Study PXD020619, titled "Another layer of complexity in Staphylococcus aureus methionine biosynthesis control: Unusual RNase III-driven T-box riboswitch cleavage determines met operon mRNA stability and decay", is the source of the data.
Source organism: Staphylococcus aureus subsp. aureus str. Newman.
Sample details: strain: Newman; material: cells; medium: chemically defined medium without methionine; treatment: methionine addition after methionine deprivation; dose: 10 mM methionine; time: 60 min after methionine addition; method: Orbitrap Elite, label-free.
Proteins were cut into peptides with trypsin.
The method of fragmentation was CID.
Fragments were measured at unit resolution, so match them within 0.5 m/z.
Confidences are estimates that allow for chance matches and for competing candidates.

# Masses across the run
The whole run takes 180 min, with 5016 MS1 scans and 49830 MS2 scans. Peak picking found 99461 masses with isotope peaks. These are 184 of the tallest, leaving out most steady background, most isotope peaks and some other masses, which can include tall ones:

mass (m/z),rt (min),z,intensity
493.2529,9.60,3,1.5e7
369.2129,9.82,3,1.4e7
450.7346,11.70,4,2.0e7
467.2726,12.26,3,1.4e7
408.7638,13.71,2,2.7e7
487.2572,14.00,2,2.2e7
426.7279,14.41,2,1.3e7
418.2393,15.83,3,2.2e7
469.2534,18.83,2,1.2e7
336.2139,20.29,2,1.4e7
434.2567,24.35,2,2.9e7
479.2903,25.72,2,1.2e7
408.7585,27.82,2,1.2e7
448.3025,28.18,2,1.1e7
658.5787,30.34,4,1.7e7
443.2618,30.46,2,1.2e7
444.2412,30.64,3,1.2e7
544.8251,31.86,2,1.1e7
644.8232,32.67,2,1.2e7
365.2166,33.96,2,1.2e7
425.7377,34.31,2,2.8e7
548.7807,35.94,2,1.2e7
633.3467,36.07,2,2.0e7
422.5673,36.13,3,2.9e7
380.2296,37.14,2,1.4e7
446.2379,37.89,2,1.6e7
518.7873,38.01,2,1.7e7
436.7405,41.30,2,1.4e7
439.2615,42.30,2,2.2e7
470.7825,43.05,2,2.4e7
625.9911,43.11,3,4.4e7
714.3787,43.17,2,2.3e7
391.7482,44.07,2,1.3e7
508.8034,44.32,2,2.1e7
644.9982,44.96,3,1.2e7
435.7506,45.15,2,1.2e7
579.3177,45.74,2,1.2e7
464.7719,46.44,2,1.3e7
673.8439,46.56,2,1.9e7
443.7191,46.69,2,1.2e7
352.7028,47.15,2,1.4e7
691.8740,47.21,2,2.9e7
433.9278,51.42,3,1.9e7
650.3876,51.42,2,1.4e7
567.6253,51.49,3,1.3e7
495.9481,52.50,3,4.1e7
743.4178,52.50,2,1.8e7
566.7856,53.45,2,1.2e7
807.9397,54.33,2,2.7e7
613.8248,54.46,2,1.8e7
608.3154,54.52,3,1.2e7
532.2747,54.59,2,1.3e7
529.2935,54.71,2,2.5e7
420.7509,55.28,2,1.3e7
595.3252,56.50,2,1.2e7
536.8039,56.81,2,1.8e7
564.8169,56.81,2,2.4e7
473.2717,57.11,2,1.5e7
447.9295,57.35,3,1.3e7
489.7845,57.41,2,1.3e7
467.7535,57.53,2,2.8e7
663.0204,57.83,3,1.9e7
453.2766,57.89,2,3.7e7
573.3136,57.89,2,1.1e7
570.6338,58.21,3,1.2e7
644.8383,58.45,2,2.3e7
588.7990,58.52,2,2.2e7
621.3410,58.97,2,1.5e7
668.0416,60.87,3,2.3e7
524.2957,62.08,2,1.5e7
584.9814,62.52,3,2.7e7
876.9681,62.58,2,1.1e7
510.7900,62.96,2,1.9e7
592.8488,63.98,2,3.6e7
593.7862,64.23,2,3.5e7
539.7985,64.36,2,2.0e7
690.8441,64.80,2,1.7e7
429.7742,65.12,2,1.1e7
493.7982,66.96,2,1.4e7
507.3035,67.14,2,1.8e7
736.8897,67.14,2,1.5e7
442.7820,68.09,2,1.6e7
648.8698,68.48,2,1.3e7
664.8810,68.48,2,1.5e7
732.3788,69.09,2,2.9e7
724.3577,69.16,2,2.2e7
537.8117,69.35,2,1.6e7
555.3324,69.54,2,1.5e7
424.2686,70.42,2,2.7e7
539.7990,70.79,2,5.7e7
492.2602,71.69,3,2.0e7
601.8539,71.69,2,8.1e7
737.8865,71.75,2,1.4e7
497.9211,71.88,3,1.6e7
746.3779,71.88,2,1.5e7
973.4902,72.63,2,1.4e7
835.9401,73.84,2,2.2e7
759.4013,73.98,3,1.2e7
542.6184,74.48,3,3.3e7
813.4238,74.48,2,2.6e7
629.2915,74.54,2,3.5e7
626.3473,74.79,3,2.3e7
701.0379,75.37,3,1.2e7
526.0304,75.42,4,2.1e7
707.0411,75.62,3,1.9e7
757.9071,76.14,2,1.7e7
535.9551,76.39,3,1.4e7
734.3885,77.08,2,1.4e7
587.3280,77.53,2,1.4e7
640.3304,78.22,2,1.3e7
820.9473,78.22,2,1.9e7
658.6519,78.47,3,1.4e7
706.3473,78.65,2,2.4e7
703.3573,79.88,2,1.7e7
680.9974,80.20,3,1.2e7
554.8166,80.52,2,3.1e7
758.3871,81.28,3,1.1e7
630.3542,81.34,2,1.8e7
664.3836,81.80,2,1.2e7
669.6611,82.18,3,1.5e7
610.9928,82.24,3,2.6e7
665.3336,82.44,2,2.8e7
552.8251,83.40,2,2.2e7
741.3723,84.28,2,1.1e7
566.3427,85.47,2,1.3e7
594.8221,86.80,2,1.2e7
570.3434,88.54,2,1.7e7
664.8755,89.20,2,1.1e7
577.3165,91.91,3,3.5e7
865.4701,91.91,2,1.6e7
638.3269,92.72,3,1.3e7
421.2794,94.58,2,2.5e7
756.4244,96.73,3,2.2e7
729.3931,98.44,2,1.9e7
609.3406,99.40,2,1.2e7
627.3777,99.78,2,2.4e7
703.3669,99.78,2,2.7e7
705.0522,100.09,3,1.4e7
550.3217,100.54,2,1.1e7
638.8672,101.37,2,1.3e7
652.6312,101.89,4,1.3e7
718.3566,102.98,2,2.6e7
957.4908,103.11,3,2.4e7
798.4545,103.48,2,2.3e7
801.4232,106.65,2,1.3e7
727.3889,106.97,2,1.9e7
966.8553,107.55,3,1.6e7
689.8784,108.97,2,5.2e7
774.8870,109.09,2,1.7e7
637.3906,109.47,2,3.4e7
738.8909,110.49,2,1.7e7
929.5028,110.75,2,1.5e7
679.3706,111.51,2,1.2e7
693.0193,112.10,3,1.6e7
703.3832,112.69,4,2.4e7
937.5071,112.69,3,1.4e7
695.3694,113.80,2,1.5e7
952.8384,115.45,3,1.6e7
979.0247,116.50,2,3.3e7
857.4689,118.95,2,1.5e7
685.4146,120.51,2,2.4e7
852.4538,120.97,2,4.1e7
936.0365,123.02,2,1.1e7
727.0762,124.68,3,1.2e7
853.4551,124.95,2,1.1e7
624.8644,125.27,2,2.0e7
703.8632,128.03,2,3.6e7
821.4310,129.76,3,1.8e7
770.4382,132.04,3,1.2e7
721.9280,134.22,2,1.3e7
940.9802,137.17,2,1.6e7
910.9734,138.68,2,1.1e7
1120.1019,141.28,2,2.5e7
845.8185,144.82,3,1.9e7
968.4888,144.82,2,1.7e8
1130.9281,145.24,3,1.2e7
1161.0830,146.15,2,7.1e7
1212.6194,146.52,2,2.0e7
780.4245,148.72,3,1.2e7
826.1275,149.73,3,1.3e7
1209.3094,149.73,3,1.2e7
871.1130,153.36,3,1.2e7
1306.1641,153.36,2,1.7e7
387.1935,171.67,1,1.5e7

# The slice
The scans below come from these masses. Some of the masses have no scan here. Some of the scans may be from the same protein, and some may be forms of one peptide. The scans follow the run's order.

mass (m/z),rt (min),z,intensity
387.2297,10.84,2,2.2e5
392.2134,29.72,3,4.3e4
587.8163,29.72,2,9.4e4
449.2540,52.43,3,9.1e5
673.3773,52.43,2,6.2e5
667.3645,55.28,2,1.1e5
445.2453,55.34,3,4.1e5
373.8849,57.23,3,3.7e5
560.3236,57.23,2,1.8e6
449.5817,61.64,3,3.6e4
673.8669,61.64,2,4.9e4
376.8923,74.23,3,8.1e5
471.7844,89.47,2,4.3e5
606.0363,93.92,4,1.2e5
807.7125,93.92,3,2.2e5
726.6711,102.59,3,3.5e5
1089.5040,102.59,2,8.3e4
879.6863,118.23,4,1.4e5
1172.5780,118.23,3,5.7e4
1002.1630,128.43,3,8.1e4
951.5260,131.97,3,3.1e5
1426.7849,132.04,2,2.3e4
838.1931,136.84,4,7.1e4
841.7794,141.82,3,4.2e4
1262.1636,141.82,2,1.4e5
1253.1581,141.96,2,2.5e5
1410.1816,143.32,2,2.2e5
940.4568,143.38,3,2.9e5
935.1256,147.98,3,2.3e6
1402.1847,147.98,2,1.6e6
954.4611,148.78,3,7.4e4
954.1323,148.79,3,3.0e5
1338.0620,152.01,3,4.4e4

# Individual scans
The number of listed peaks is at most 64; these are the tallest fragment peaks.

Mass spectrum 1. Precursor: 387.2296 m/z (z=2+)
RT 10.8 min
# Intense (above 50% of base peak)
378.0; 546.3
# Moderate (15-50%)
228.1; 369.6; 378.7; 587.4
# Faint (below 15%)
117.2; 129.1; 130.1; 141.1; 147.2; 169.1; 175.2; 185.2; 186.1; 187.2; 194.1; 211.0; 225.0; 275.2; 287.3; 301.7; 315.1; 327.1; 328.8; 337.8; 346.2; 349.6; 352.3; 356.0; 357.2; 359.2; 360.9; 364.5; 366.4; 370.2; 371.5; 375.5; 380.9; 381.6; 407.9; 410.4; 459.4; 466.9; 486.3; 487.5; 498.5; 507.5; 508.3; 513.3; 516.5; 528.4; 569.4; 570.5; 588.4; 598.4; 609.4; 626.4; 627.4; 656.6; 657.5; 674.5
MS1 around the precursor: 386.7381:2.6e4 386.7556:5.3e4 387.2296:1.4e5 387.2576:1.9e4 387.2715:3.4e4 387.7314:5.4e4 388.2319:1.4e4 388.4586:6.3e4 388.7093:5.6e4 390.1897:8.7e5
Leading candidate: VQSLAQK (very high, 99%)
Assigned peaks: 129.1 -> y1-18, 211.0 -> b2-17, 228.1 -> b2, 315.1 -> b3, 337.8 -> y6(2+), 346.2 -> y3, 378.0 -> parent-18(2+), 459.4 -> y4, 546.3 -> y5, 627.4 -> b6, 657.5 -> y6-17, 674.5 -> y6

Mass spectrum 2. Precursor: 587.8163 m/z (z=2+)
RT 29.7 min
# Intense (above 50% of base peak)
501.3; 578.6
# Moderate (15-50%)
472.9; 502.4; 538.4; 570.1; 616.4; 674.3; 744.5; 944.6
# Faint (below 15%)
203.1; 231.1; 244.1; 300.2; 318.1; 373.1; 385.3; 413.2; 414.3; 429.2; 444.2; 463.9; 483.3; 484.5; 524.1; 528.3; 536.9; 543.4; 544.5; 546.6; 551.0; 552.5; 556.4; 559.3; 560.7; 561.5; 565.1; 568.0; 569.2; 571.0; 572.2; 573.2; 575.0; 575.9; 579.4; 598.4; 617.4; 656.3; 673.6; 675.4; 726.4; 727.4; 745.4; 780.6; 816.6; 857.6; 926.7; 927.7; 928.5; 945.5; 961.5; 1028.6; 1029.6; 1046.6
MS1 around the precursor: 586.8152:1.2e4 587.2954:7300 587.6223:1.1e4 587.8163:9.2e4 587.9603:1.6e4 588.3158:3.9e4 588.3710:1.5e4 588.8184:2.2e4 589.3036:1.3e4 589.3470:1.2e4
Leading candidate: VMSLQDPTRK (very high, 99%)
Assigned peaks: 203.1 -> a2, 231.1 -> b2, 300.2 -> b3-18, 318.1 -> b3, 373.1 -> y6(2+), 472.9 -> y8(2+), 483.3 -> y4-18, 501.3 -> y4, 502.4 -> y4 iso1, 538.4 -> y9(2+), 559.3 -> b5, 578.6 -> parent-18(2+), 598.4 -> y5-18, 616.4 -> y5, 617.4 -> y5 iso1, 656.3 -> b6-18, 674.3 -> b6, 675.4 -> b6 iso1, 726.4 -> y6-18, 744.5 -> y6, 745.4 -> y6 iso1, 857.6 -> y7, 944.6 -> y8, 945.5 -> y8 iso1, 1028.6 -> b9, 1029.6 -> b9 iso1

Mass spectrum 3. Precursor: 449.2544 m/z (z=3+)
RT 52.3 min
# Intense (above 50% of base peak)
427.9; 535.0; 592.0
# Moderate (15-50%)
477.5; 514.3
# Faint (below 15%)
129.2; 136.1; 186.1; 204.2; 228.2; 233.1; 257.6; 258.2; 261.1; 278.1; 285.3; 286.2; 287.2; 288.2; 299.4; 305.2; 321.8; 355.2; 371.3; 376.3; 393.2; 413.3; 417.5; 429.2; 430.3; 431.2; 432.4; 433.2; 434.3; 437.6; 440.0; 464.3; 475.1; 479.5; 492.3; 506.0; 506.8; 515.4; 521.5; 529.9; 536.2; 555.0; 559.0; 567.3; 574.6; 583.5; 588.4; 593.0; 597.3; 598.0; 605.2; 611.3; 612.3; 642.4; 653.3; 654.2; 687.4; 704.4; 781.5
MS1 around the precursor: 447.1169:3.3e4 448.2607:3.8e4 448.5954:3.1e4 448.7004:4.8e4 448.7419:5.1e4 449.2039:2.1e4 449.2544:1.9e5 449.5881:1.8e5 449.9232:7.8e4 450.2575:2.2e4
Leading candidate: YNDVLVKPEIR (very high, 99%)
Assigned peaks: 136.1 -> imm Y, 261.1 -> b2-17, 278.1 -> b2, 288.2 -> y2, 321.8 -> y5(2+), 371.3 -> y6(2+), 393.2 -> b3, 427.9 -> y7(2+), 464.3 -> a4, 477.5 -> y8(2+), 492.3 -> b4, 514.3 -> y4, 515.4 -> y4 iso1, 535.0 -> y9(2+), 592.0 -> y10(2+), 605.2 -> b5, 642.4 -> y5, 687.4 -> b6-17, 704.4 -> b6

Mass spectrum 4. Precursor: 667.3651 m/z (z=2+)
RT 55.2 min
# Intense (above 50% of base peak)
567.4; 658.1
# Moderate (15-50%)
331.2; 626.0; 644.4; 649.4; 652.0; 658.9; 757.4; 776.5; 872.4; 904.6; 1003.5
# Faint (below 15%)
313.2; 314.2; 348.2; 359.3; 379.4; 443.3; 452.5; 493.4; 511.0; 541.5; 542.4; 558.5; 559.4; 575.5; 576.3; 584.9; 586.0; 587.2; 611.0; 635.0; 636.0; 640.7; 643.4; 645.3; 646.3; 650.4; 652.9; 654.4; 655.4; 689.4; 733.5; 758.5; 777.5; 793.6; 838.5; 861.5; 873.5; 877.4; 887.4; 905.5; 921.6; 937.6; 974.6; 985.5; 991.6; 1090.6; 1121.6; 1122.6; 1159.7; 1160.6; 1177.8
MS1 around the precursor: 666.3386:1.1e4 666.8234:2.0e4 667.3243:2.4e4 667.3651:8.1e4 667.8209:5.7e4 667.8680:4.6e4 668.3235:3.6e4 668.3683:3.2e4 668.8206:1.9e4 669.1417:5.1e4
Leading candidate: AELVQSFVERR (very high, 99%)
Assigned peaks: 313.2 -> y2-18, 314.2 -> b3, 331.2 -> y2, 443.3 -> y3-17, 511.0 -> y8(2+), 542.4 -> y4-17, 558.5 -> y9-18(2+), 567.4 -> y9(2+), 658.1 -> parent-18(2+), 689.4 -> y5-17, 757.4 -> b7-18, 776.5 -> y6-17, 777.5 -> y6-17 iso1, 793.6 -> y6, 904.6 -> y7-17, 905.5 -> y7-17 iso1, 921.6 -> y7, 985.5 -> b9-18, 1003.5 -> b9, 1159.7 -> b10, 1160.6 -> b10 iso1

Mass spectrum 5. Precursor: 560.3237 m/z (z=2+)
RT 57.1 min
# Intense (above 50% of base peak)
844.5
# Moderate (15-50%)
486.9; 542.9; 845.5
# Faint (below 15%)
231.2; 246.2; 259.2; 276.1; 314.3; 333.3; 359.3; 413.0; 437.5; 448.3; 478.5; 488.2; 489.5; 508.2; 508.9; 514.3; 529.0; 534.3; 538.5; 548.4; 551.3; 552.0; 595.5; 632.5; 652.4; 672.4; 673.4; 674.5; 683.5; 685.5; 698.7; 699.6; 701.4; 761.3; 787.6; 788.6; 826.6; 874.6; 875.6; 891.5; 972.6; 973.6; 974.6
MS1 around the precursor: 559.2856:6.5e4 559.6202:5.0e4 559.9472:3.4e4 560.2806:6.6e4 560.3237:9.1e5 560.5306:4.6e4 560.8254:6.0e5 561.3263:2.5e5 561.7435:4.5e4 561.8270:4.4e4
Leading candidate: FKGDLAEIVK (very high, 99%)
Assigned peaks: 246.2 -> y2, 276.1 -> b2, 359.3 -> y3, 448.3 -> b4, 486.9 -> y9(2+), 488.2 -> y4, 551.3 -> parent-18(2+), 672.4 -> y6, 673.4 -> y6 iso1, 761.3 -> b7, 787.6 -> y7, 788.6 -> y7 iso1, 844.5 -> y8, 845.5 -> y8 iso1, 874.6 -> b8, 875.6 -> b8 iso1, 973.6 -> b9, 974.6 -> b9 iso1

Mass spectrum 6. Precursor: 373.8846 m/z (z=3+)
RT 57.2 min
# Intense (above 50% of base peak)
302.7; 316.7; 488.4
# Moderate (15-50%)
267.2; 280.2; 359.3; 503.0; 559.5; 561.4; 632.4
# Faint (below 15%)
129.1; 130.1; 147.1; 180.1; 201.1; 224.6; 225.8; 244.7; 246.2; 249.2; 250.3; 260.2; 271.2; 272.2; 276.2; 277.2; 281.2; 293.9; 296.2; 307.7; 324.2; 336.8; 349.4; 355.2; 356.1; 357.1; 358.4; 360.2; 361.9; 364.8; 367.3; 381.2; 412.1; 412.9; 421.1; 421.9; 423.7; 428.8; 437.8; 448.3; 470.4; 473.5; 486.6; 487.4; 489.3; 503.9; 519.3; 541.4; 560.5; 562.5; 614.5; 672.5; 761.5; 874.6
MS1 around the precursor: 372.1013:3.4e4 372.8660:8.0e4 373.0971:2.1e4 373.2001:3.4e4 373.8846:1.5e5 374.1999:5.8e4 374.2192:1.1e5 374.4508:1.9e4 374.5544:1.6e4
The same neutral mass as scan 5, at another charge and at about the same time. Shared peaks include that scan's b2, b4, b7, b8, y2, y3, y4 and y6.
Leading candidate: FKGDLAEIVK (very high, 99%)
Assigned peaks: 147.1 -> y1, 180.1 -> y3(2+), 224.6 -> b4(2+), 244.7 -> y4(2+), 246.2 -> y2, 276.2 -> b2, 280.2 -> y5(2+), 307.7 -> b6-18(2+), 316.7 -> b6(2+), 336.8 -> y6(2+), 359.3 -> y3, 360.2 -> y3 iso1, 437.8 -> b8(2+), 448.3 -> b4, 470.4 -> y4-18, 488.4 -> y4, 489.3 -> y4 iso1, 541.4 -> y5-18, 559.5 -> y5, 560.5 -> y5 iso1, 561.4 -> b5, 562.5 -> b5 iso1, 632.4 -> b6, 672.5 -> y6, 761.5 -> b7, 874.6 -> b8

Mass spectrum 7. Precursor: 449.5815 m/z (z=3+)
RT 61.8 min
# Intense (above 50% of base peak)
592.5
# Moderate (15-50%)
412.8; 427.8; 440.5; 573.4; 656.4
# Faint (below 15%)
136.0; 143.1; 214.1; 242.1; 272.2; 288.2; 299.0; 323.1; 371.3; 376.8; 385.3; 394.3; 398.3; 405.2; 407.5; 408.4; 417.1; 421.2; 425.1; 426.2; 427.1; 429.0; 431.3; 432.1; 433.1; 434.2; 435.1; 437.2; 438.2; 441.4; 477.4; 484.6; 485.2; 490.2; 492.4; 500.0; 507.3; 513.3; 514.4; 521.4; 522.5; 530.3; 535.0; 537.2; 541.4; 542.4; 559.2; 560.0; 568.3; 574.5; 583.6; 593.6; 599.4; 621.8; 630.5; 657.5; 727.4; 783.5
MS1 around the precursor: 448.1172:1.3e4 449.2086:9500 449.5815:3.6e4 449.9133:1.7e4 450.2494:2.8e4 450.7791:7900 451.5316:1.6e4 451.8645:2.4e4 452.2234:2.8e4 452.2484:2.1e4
Relative to scan 3, the neutral mass is about 0.98 Da heavier. Shared peaks include that scan's y2, y4, y7(2+), y8(2+), y9(2+) and y10(2+).
Leading candidate: YN(deam)DVLVKPEIR (very high, 98%)
Assigned peaks: 288.2 -> y2, 394.3 -> b3, 427.8 -> y7(2+), 477.4 -> y8(2+), 514.4 -> y4, 535.0 -> y9(2+), 592.5 -> y10(2+)

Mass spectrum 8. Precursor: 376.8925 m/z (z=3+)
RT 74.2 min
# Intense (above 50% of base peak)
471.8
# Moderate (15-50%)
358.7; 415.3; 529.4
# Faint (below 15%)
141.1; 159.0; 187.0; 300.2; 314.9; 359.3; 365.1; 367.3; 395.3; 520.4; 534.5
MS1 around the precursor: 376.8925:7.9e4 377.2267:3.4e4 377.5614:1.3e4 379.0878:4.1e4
Leading candidate: ADLLNVLKDK (high, 90%)
Assigned peaks: 159.0 -> a2, 187.0 -> b2, 300.2 -> b3, 358.7 -> y6(2+), 395.3 -> b4-18, 415.3 -> y7(2+), 471.8 -> y8(2+), 520.4 -> y9-18(2+), 529.4 -> y9(2+)

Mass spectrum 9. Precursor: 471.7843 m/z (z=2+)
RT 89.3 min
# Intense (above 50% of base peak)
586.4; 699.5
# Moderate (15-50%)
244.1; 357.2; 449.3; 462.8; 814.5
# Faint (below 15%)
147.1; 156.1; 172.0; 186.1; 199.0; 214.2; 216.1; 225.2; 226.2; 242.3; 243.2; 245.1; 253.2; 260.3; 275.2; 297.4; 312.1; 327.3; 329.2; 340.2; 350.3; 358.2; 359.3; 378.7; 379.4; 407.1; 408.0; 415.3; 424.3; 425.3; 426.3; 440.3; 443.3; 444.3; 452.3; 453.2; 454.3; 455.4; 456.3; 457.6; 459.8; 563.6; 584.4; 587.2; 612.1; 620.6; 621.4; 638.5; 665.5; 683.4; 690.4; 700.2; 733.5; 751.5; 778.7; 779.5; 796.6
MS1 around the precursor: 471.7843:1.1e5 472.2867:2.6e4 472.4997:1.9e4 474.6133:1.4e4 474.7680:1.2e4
Leading candidate: (cam)-ADLLNVLK (moderate, 80%)
Assigned peaks: 147.1 -> y1, 216.1 -> a2, 242.3 -> y2-18, 244.1 -> b2, 260.3 -> y2, 329.2 -> a3, 350.3 -> y6(2+), 357.2 -> b3, 358.2 -> b3 iso1, 359.3 -> y3, 452.3 -> b4-18, 456.3 -> y4-17, 462.8 -> parent-18(2+), 584.4 -> b5, 586.4 -> y5, 665.5 -> b6-18, 683.4 -> b6, 699.5 -> y6, 779.5 -> b7-17, 814.5 -> y7

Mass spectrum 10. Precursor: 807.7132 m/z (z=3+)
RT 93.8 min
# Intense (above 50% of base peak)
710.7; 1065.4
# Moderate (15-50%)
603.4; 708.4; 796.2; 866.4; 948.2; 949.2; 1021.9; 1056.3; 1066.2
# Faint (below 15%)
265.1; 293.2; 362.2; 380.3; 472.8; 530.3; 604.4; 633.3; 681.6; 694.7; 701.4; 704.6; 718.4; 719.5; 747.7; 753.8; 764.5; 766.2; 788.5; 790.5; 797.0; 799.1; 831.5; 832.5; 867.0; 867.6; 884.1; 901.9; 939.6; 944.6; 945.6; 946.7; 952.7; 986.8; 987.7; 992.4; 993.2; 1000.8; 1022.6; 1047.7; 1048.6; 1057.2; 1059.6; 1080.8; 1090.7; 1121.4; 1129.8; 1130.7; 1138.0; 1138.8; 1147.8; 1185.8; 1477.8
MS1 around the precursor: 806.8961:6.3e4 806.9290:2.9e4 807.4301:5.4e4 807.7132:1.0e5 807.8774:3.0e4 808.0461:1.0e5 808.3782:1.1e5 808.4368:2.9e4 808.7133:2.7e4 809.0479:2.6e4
Leading candidate: YESFYNSDKLDDILDQGRDK (very high, 99%)
Assigned peaks: 265.1 -> a2, 293.2 -> b2, 362.2 -> b3-18, 380.3 -> b3, 472.8 -> y8(2+) or y12(3+), 530.3 -> y9(2+), 603.4 -> y5, 604.4 -> y5 iso1, 701.4 -> y6-17, 708.4 -> y12(2+), 710.7 -> y18(3+), 718.4 -> y6, 719.5 -> y6 iso1, 753.8 -> y19(3+), 766.2 -> y13(2+), 796.2 -> b13(2+), 831.5 -> y7, 832.5 -> y7 iso1, 866.4 -> y15(2+), 944.6 -> y8, 948.2 -> y16(2+), 1021.9 -> y17(2+), 1056.3 -> y18-18(2+), 1059.6 -> y9, 1065.4 -> y18(2+), 1080.8 -> b18(2+), 1129.8 -> y19(2+), 1138.0 -> b19(2+), 1477.8 -> b12

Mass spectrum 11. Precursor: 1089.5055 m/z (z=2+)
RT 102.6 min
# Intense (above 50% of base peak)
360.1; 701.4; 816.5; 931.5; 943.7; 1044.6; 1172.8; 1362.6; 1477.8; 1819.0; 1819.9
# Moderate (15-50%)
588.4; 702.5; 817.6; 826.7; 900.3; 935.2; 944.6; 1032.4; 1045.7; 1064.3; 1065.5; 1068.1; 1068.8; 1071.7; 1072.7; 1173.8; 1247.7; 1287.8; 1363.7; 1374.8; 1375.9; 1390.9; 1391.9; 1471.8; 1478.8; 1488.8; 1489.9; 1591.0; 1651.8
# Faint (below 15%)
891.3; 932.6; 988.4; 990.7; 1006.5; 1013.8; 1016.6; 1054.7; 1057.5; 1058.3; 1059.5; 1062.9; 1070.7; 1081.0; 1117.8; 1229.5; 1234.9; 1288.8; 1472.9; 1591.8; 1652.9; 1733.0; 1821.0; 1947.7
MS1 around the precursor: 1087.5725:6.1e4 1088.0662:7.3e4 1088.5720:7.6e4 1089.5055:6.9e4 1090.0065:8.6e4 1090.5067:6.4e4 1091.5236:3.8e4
Against scan 10, this peptide measures about 243.12 Da lighter. Shared peaks include scan 10's b12. Shifted by that mass, divided by the ion's charge: scan 10's y5 to 360.1 (y3 here), y7 to 588.4 (y5 here), y8 to 701.4 (y6 here), y9 to 816.5 (y7 here), y16(2+) to 826.7 (y14(2+) here).
Leading candidate: YESFYNSDKLDDILDQGR (very high, 99%)
Assigned peaks: 360.1 -> y3, 588.4 -> y5, 701.4 -> y6, 702.5 -> y6 iso1, 816.5 -> y7, 817.6 -> y7 iso1, 826.7 -> y14(2+), 891.3 -> b7 or y15-18(2+), 900.3 -> y15(2+), 931.5 -> y8, 932.6 -> y8 iso1, 943.7 -> y16(2+), 988.4 -> b8-18, 1006.5 -> b8, 1044.6 -> y9, 1045.7 -> y9 iso1, 1172.8 -> y10, 1173.8 -> y10 iso1, 1247.7 -> b10, 1287.8 -> y11, 1288.8 -> y11 iso1, 1362.6 -> b11, 1363.7 -> b11 iso1, 1374.8 -> y12, 1375.9 -> y12 iso1, 1471.8 -> y13-17, 1472.9 -> y13-17 iso1, 1477.8 -> b12, 1478.8 -> b12 iso1, 1488.8 -> y13, 1489.9 -> y13 iso1, 1651.8 -> y14, 1652.9 -> y14 iso1, 1819.0 -> b15, 1819.9 -> b15 iso1

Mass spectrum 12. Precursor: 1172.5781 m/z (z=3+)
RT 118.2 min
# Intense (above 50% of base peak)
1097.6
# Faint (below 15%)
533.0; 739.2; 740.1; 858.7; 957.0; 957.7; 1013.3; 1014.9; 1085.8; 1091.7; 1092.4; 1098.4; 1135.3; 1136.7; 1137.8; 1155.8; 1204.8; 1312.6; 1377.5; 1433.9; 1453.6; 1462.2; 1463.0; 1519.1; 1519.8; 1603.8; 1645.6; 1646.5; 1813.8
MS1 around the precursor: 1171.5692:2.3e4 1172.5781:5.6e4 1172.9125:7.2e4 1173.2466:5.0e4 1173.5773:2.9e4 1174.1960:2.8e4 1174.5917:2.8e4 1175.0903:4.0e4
Leading candidate: LIPGVLGNEQSHQDDSFSDGLLEFPQYTRPR (high, 90%)
Assigned peaks: 533.0 -> y8(2+), 739.2 -> y12(2+), 957.0 -> y16(2+), 1014.9 -> y17(2+), 1091.7 -> b11-17 or y29-17(3+), 1097.6 -> y29(3+), 1135.3 -> y30(3+), 1204.8 -> y20(2+), 1462.2 -> y25(2+), 1519.1 -> y26(2+), 1603.8 -> b15, 1645.6 -> y29(2+)

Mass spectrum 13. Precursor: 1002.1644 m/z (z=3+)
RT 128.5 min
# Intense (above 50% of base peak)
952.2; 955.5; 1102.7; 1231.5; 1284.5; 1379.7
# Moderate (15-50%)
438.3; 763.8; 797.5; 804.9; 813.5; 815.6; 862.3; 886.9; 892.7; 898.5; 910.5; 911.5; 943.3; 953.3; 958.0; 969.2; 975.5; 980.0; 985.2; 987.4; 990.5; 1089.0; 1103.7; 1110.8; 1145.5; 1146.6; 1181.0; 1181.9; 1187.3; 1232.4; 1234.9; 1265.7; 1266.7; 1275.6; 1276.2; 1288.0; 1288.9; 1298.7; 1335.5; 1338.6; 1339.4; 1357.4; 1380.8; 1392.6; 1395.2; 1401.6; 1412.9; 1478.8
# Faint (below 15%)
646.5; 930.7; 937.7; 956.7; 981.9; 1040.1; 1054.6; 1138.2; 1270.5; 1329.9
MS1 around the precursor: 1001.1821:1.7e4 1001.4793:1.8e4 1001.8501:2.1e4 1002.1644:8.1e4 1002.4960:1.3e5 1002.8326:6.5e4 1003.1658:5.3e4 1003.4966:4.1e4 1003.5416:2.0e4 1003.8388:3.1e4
Leading candidate: GKATEEQAQELLNNVNYFGTM(ox)LVYAGK (very high, 99%)
Assigned peaks: 438.3 -> y4, 763.8 -> b14(2+), 797.5 -> y7, 813.5 -> b15(2+), 898.5 -> y8, 910.5 -> y16(2+), 952.2 -> b17(2+), 955.5 -> y9, 956.7 -> y9 iso1, 1102.7 -> y10, 1103.7 -> y10 iso1, 1234.9 -> b22(2+), 1265.7 -> y11, 1266.7 -> y11 iso1, 1284.5 -> b23(2+), 1298.7 -> b12, 1379.7 -> y12, 1380.8 -> y12 iso1, 1412.9 -> b13, 1478.8 -> y13

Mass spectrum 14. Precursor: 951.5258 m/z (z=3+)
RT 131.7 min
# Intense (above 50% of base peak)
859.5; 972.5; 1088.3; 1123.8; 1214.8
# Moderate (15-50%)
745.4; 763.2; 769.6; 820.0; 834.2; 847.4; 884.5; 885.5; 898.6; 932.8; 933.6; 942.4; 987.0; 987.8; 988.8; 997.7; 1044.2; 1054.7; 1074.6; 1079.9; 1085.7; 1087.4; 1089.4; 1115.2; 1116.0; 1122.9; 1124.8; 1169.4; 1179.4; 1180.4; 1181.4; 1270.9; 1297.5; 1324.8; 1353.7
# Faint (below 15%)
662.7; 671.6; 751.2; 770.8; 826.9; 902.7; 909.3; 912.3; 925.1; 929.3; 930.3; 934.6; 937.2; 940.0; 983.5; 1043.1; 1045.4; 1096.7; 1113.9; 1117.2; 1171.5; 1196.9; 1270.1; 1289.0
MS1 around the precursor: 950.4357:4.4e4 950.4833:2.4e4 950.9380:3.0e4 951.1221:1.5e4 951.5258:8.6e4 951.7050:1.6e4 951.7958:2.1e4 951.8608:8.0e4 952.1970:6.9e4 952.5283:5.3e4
Leading candidate: VQSLAQKLDLDISNIELINPATSELK (very high, 99%)
Assigned peaks: 745.4 -> y7, 820.0 -> b15(2+), 859.5 -> y8, 884.5 -> b16(2+), 972.5 -> y9, 983.5 -> b9, 997.7 -> b18(2+), 1054.7 -> b19(2+), 1085.7 -> y10, 1096.7 -> b10, 1113.9 -> y20(2+), 1214.8 -> y11, 1297.5 -> b24(2+), 1324.8 -> b12, 1353.7 -> b25(2+)

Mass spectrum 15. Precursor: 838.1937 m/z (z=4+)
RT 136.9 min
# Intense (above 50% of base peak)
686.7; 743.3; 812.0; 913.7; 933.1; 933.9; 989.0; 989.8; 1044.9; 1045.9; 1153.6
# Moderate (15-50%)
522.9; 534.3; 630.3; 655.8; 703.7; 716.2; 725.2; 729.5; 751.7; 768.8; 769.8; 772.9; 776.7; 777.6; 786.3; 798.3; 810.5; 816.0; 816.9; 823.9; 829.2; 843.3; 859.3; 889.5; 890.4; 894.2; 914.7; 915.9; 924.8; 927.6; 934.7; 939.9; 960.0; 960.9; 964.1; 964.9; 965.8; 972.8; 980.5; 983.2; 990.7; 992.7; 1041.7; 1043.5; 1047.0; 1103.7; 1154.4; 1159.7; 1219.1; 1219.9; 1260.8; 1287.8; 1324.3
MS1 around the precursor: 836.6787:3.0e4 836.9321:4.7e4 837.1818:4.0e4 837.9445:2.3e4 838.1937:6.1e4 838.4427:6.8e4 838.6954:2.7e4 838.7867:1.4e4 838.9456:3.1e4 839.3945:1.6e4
Leading candidate: FDRDNKPGITN(deam)LISIYAGLTDMPIKDIEAK (high, 90%); or FDRDN(deam)KPGITNLISIYAGLTDMPIKDIEAK (very low, 5%)
Too few site-determining ions to place the modification firmly.
Assigned peaks (top candidate): 534.3 -> b4, 703.7 -> y6, 716.2 -> y13(2+), 751.7 -> y14(2+), 776.7 -> b6, 859.3 -> y24(3+), 889.5 -> y16(2+), 913.7 -> y8, 914.7 -> y8 iso1, 933.1 -> y17(2+), 939.9 -> y26(3+), 960.9 -> b17(2+), 1044.9 -> y9, 1103.7 -> y20(2+), 1159.7 -> y10, 1219.1 -> b22(2+), 1260.8 -> y11, 1287.8 -> y24(2+), 1324.3 -> b24(2+)

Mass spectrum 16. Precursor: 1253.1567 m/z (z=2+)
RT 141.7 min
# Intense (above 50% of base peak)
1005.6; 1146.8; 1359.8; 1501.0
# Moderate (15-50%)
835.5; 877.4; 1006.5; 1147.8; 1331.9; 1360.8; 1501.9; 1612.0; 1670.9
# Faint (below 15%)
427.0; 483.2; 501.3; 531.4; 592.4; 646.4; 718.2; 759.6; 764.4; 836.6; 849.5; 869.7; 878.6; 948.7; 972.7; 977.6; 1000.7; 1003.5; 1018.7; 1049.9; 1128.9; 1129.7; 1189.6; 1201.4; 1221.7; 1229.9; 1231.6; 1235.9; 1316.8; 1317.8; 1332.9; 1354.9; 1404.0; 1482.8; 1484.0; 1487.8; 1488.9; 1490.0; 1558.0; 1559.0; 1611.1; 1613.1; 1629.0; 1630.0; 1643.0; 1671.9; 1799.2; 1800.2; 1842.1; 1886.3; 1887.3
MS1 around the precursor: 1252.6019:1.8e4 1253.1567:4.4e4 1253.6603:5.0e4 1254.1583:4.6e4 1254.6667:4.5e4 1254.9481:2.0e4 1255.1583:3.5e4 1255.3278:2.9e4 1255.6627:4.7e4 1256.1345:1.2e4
Leading candidate: M(ox)E(-h2o)TLFSGIQPSGIPTIGNYIGALK (very low, 35%); or M(ox)ET(-h2o)LFSGIQPSGIPTIGNYIGALK (very low, 35%); or M(ox)ETLFS(-h2o)GIQPSGIPTIGNYIGALK (very low, 15%)
Too few site-determining ions to place the modification firmly.
Assigned peaks (top candidate): 501.3 -> y5, 592.4 -> a5, 646.4 -> y6-18, 764.4 -> b7, 835.5 -> y8, 836.6 -> y8 iso1, 849.5 -> a8, 877.4 -> b8, 878.6 -> b8 iso1, 948.7 -> y9, 977.6 -> a9, 1005.6 -> b9, 1006.5 -> b9 iso1, 1049.9 -> y10, 1128.9 -> y11-18, 1129.7 -> y11-17, 1146.8 -> y11, 1147.8 -> y11 iso1, 1189.6 -> b11, 1316.8 -> y13, 1317.8 -> y13 iso1, 1359.8 -> b13, 1360.8 -> b13 iso1, 1482.8 -> y15-18, 1501.0 -> y15, 1501.9 -> y15 iso1, 1558.0 -> b15, 1559.0 -> b15 iso1, 1611.1 -> y16-18, 1612.0 -> y16-17, 1613.1 -> y16-17 iso1, 1629.0 -> y16, 1630.0 -> y16 iso1, 1643.0 -> a16, 1670.9 -> b16, 1671.9 -> b16 iso1, 1799.2 -> y18, 1842.1 -> b18

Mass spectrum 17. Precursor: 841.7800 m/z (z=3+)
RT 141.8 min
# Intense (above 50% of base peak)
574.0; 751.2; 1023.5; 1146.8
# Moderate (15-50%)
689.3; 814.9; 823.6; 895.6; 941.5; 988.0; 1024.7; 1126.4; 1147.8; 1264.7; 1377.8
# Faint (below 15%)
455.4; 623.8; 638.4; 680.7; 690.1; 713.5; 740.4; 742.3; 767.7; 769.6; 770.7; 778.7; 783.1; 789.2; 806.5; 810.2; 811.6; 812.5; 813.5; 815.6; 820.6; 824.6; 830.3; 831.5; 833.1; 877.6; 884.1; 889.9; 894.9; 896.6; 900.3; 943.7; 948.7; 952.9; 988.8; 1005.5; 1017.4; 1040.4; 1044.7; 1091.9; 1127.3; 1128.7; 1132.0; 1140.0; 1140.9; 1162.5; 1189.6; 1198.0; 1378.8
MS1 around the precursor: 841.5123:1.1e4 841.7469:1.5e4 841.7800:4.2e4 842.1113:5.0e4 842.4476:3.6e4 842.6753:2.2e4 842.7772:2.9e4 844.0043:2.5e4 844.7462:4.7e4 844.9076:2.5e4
Leading candidate: M(ox)ETLFSGIQPSGIPTIGNYIGALK (high, 90%)
Assigned peaks: 574.0 -> y11(2+), 638.4 -> b5, 689.3 -> b13(2+), 751.2 -> y15(2+), 778.7 -> y7, 814.9 -> y16(2+), 877.6 -> b8-18, 895.6 -> b8, 896.6 -> b8 iso1, 900.3 -> y18(2+), 943.7 -> y19(2+), 948.7 -> y9, 1005.5 -> b9-18, 1017.4 -> y20(2+), 1023.5 -> b9, 1024.7 -> b9 iso1, 1128.7 -> y11-18, 1146.8 -> y11, 1147.8 -> y11 iso1, 1264.7 -> b12, 1377.8 -> b13, 1378.8 -> b13 iso1

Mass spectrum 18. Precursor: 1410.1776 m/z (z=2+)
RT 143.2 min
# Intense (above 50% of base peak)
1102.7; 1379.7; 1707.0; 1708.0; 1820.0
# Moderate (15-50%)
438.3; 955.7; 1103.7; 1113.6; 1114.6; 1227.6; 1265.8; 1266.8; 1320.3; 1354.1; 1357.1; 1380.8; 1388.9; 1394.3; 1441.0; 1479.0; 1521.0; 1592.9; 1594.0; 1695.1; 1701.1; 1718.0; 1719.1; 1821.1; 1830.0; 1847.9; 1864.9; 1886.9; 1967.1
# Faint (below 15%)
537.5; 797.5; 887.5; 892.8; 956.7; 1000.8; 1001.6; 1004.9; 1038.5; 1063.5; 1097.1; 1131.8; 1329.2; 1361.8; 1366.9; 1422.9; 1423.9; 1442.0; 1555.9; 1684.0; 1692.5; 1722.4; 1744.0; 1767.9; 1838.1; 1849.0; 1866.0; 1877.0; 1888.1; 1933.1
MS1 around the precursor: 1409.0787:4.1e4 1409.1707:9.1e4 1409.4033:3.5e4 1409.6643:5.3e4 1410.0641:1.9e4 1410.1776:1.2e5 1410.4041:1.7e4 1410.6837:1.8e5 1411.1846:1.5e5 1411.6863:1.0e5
Relative to scan 13, the neutral mass is about 185.13 Da lighter. The peaks in common include that scan's y4, y7, y9, y10, y11, y12 and y13. Moved by the same mass: that scan's b12 to 1113.6 (b10 here), b13 to 1227.6 (b11 here).
Leading candidate: ATEEQAQELLNNVNYFGTM(ox)LVYAGK (very high, 99%)
Assigned peaks: 438.3 -> y4, 537.5 -> y5, 797.5 -> y7, 887.5 -> b8, 955.7 -> y9, 956.7 -> y9 iso1, 1000.8 -> b9, 1102.7 -> y10, 1103.7 -> y10 iso1, 1113.6 -> b10, 1114.6 -> b10 iso1, 1227.6 -> b11, 1265.8 -> y11, 1266.8 -> y11 iso1, 1361.8 -> y12-18, 1379.7 -> y12, 1380.8 -> y12 iso1, 1422.9 -> b13-18, 1423.9 -> b13-18 iso1, 1441.0 -> b13, 1442.0 -> b13 iso1, 1479.0 -> y13, 1592.9 -> y14, 1594.0 -> y14 iso1, 1707.0 -> y15, 1708.0 -> y15 iso1, 1718.0 -> b15, 1719.1 -> b15 iso1, 1820.0 -> y16, 1821.1 -> y16 iso1, 1847.9 -> b16-17, 1849.0 -> b16-17 iso1, 1864.9 -> b16, 1866.0 -> b16 iso1, 1933.1 -> y17

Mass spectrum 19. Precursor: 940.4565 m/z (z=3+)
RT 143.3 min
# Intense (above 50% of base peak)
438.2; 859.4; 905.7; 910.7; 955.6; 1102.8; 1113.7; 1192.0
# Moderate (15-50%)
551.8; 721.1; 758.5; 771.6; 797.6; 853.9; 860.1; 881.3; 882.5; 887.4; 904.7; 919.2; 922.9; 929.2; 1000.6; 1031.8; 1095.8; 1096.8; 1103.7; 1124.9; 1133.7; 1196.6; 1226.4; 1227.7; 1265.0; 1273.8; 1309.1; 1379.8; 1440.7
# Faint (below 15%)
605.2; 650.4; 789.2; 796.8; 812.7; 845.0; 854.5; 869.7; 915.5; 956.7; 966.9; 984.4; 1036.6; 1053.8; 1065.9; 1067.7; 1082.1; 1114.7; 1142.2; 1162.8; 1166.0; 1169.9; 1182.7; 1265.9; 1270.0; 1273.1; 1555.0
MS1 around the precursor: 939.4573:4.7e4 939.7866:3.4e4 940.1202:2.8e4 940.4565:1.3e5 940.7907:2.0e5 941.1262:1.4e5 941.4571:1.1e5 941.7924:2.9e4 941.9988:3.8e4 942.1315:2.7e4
Same neutral mass as scan 18, at another charge and at about the same time. Recurring here: scan 18's b10, b11, b13, y4, y7, y9, y10 and y12.
Leading candidate: ATEEQAQELLNNVNYFGTM(ox)LVYAGK (very high, 99%)
Assigned peaks: 438.2 -> y4, 650.4 -> y6, 721.1 -> b13(2+), 758.5 -> b7, 797.6 -> y7, 853.9 -> y15(2+), 859.4 -> b15(2+), 887.4 -> b8, 910.7 -> y16(2+), 955.6 -> y9, 956.7 -> y9 iso1, 1000.6 -> b9, 1031.8 -> y18(2+), 1095.8 -> y19(2+), 1102.8 -> y10, 1103.7 -> y10 iso1, 1113.7 -> b10, 1114.7 -> b10 iso1, 1142.2 -> b20(2+), 1182.7 -> b21-18(2+), 1192.0 -> b21(2+), 1227.7 -> b11, 1273.1 -> b22(2+), 1309.1 -> b23(2+), 1379.8 -> y12, 1440.7 -> b13, 1555.0 -> b14

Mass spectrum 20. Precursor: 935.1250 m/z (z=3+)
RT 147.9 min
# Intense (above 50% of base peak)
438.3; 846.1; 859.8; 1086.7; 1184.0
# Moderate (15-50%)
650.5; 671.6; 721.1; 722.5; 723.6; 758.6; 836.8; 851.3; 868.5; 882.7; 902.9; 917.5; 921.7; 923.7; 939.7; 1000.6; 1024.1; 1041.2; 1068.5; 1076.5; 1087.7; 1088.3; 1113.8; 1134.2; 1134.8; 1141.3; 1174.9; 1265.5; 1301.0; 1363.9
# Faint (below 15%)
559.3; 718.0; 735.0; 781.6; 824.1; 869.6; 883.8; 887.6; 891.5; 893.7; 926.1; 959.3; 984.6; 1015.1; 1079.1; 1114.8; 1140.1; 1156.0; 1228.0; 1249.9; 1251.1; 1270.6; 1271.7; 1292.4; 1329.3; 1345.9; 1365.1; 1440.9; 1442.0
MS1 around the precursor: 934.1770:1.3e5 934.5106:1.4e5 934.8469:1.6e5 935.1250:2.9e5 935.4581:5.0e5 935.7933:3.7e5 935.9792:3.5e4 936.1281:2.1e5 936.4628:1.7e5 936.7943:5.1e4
Compared with scan 18, this peptide measures about 15.99 Da lighter. Shared peaks include that scan's b8, b9, b10, b13 and y4. Shifted by that mass: scan 18's y7 to 781.6, y9 to 939.7, y10 to 1086.7, y11 to 1249.9, y12 to 1363.9.
Leading candidate: ATEEQAQELLNNVNYFGTMLVYAGK (very high, 99%)
Assigned peaks: 438.3 -> y4, 559.3 -> b5, 650.5 -> y6, 671.6 -> b12(2+), 721.1 -> b13(2+), 758.6 -> b7, 781.6 -> y7, 846.1 -> y15(2+), 859.8 -> b15(2+), 882.7 -> y8, 883.8 -> y8 iso1, 887.6 -> b8, 893.7 -> y16-18(2+), 902.9 -> y16(2+), 939.7 -> y9, 959.3 -> y17(2+), 1000.6 -> b9, 1086.7 -> y10, 1113.8 -> b10, 1114.8 -> b10 iso1, 1134.2 -> b20(2+), 1174.9 -> b21-18(2+), 1184.0 -> b21(2+), 1249.9 -> y11, 1265.5 -> b22(2+), 1301.0 -> b23(2+), 1329.3 -> b24(2+), 1363.9 -> y12, 1440.9 -> b13, 1442.0 -> b13 iso1

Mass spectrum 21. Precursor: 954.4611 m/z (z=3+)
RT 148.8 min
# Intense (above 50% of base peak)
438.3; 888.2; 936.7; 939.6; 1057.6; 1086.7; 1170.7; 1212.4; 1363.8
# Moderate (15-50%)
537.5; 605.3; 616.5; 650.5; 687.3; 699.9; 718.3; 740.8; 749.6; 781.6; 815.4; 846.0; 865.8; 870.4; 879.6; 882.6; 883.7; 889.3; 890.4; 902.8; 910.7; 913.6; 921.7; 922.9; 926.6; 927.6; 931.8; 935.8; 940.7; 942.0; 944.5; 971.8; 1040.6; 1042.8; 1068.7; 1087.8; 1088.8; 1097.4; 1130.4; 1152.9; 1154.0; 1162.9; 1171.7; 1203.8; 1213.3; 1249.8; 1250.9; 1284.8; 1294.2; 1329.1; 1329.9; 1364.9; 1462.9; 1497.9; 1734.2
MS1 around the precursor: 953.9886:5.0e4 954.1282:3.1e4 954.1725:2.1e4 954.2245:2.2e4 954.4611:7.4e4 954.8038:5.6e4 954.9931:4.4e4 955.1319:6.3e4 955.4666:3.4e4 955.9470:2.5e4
Leading candidate: ETEEQAQELLNNVNYFGTMLVYAGK (very high, 99%)
Assigned peaks: 438.3 -> y4, 537.5 -> y5, 650.5 -> y6, 781.6 -> y7, 846.0 -> y15(2+), 879.6 -> b15-18(2+), 882.6 -> y8, 902.8 -> y16(2+), 939.6 -> y9, 940.7 -> y9 iso1, 1040.6 -> b9-18, 1068.7 -> y10-18, 1086.7 -> y10, 1203.8 -> b21-18(2+), 1212.4 -> b21(2+), 1249.8 -> y11, 1250.9 -> y11 iso1, 1294.2 -> b22(2+), 1329.9 -> b23(2+), 1363.8 -> y12, 1364.9 -> y12 iso1, 1462.9 -> y13

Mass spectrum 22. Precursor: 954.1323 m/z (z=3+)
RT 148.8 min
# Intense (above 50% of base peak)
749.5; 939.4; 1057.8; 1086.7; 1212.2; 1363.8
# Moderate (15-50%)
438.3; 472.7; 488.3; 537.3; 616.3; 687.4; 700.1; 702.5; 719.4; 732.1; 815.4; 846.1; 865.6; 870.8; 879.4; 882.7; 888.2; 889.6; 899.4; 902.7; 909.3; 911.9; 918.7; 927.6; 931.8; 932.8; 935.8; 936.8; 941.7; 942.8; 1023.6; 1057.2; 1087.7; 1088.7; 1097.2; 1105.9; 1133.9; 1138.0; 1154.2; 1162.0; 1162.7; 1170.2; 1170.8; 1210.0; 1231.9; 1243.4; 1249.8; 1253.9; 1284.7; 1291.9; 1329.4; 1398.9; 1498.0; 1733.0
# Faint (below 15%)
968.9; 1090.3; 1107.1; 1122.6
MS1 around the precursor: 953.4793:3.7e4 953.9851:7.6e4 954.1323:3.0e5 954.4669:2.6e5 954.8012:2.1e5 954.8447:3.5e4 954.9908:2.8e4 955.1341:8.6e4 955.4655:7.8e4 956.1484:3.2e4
Against scan 20, the neutral mass is about 57.02 Da heavier. Shared peaks include scan 20's y4, y8, y9, y10, y11, y12, y15(2+) and y16(2+). Shifted by that mass, divided by the ion's charge: scan 20's b5 to 616.3, b7 to 815.4, b9 to 1057.8, b10 to 1170.8, b12(2+) to 700.1.
Leading candidate: (cam)-ATEEQAQELLNNVNYFGTMLVYAGK (low, 55%); or ATEE(cam)QAQELLNNVNYFGTMLVYAGK (very low, 5%); or ATE(cam)EQAQELLNNVNYFGTMLVYAGK (very low, 5%)
Too few site-determining ions to place the modification firmly.
Assigned peaks (top candidate): 438.3 -> y4, 488.3 -> b4, 537.3 -> y5, 616.3 -> b5, 687.4 -> b6, 700.1 -> b12(2+), 732.1 -> y13(2+), 749.5 -> b13(2+), 815.4 -> b7, 846.1 -> y15(2+), 865.6 -> y8-17, 882.7 -> y8, 888.2 -> b15(2+), 902.7 -> y16(2+), 939.4 -> y9, 1023.6 -> y18(2+), 1057.8 -> b9, 1086.7 -> y10, 1097.2 -> b19-18(2+), 1105.9 -> b19(2+), 1162.7 -> b20(2+), 1170.8 -> b10, 1212.2 -> b21(2+), 1249.8 -> y11, 1284.7 -> b11, 1329.4 -> b23(2+), 1363.8 -> y12, 1398.9 -> b12, 1498.0 -> b13

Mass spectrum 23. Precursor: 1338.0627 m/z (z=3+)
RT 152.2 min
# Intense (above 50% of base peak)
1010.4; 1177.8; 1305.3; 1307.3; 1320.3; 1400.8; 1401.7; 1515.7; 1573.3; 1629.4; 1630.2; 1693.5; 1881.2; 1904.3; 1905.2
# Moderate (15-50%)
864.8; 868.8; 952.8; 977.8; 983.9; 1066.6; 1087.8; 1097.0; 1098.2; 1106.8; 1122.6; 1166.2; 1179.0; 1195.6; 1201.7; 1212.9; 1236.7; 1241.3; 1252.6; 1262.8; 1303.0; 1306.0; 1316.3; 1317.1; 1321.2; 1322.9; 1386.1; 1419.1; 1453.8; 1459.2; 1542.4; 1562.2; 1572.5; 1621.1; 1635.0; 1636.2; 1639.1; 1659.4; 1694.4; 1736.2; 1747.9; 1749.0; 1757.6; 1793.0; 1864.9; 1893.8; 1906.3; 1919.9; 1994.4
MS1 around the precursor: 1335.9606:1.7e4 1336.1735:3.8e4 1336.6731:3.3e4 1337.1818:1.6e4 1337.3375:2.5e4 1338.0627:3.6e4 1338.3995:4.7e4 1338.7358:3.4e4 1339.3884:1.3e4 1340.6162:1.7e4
Leading candidate: VQSLAQKLDLDISNIELIN(deam)PATSELKAELVQSFVER (low, 55%); or VQSLAQKLDLDISN(deam)IELINPATSELKAELVQSFVER (very low, 15%)
Too few site-determining ions to place the modification firmly.
Assigned peaks (top candidate): 864.8 -> y7, 868.8 -> b8, 952.8 -> y17(2+), 977.8 -> y8, 1010.4 -> y18(2+), 1066.6 -> y19(2+), 1097.0 -> b10, 1106.8 -> y9, 1177.8 -> y10, 1179.0 -> y10 iso1, 1262.8 -> y34(3+), 1305.3 -> y35(3+), 1306.0 -> y11, 1401.7 -> y25(2+), 1419.1 -> y12, 1453.8 -> b27(2+), 1459.2 -> y26(2+), 1515.7 -> y27(2+), 1629.4 -> y29(2+), 1635.0 -> y14, 1636.2 -> y14 iso1, 1639.1 -> b15, 1693.5 -> y30(2+), 1736.2 -> y15, 1757.6 -> y31(2+), 1793.0 -> y32(2+), 1881.2 -> b17, 1904.3 -> y17, 1905.2 -> y17 iso1, 1919.9 -> b35(2+), 1994.4 -> b18

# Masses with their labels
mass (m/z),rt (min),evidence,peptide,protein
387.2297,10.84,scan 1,VQSLAQK,pta
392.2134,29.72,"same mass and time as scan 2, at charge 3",VMSLQDPTRK,trpS
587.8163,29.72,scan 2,VMSLQDPTRK,trpS
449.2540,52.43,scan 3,YNDVLVKPEIR,trpS
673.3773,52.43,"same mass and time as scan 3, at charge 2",YNDVLVKPEIR,trpS
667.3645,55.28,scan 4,AELVQSFVERR,pta
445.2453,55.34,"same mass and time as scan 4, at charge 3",AELVQSFVERR,pta
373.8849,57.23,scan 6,FKGDLAEIVK,trpS
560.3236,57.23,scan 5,FKGDLAEIVK,trpS
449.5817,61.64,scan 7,YN(deam)DVLVKPEIR,trpS
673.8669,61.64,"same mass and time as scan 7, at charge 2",YN(deam)DVLVKPEIR,trpS
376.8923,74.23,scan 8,ADLLNVLKDK,pta
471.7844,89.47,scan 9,(cam)-ADLLNVLK (uncertain),"pta, if the peptide is right"
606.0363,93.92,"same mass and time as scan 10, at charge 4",YESFYNSDKLDDILDQGRDK,trpS
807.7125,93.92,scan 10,YESFYNSDKLDDILDQGRDK,trpS
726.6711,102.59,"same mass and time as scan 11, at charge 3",YESFYNSDKLDDILDQGR,trpS
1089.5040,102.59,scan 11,YESFYNSDKLDDILDQGR,trpS
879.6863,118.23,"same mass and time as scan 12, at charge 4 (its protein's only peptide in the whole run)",LIPGVLGNEQSHQDDSFSDGLLEFPQYTRPR,trmD (rests on one peptide)
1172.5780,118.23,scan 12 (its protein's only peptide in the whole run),LIPGVLGNEQSHQDDSFSDGLLEFPQYTRPR,trmD (rests on one peptide)
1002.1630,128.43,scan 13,GKATEEQAQELLNNVNYFGTM(ox)LVYAGK,pta
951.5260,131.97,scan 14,VQSLAQKLDLDISNIELINPATSELK,pta
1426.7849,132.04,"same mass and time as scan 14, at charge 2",VQSLAQKLDLDISNIELINPATSELK,pta
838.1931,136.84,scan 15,FDRDNKPGITN(deam)LISIYAGLTDMPIKDIEAK (site uncertain),trpS
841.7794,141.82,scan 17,M(ox)ETLFSGIQPSGIPTIGNYIGALK,trpS
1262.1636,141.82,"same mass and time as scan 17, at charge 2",M(ox)ETLFSGIQPSGIPTIGNYIGALK,trpS
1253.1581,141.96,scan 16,M(ox)E(-h2o)TLFSGIQPSGIPTIGNYIGALK (site uncertain),trpS
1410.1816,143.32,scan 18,ATEEQAQELLNNVNYFGTM(ox)LVYAGK,pta
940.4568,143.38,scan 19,ATEEQAQELLNNVNYFGTM(ox)LVYAGK,pta
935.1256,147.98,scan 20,ATEEQAQELLNNVNYFGTMLVYAGK,pta
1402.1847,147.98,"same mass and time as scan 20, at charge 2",ATEEQAQELLNNVNYFGTMLVYAGK,pta
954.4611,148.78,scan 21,ETEEQAQELLNNVNYFGTMLVYAGK,a variant or close relative of pta
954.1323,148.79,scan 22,(cam)-ATEEQAQELLNNVNYFGTMLVYAGK (uncertain),"pta, if the peptide is right"
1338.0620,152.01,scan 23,VQSLAQKLDLDISNIELIN(deam)PATSELKAELVQSFVER (uncertain),"pta, if the peptide is right"

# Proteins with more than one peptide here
- Scans 1, 4, 8, 13, 14, 18, 19, 20 and 21: 7 peptides of Phosphate acetyltransferase (pta, P65862) or of its close relatives. Scans 9, 22 and 23 may belong here too.
- Scans 2, 3, 5, 6, 7, 10, 11, 15, 16 and 17: 7 peptides of Tryptophan--tRNA ligase (trpS, P67592). These scans cover residues 1-24, 166-176, 184-193, 231-260, 269-278 and 288-307 of its 329 residues.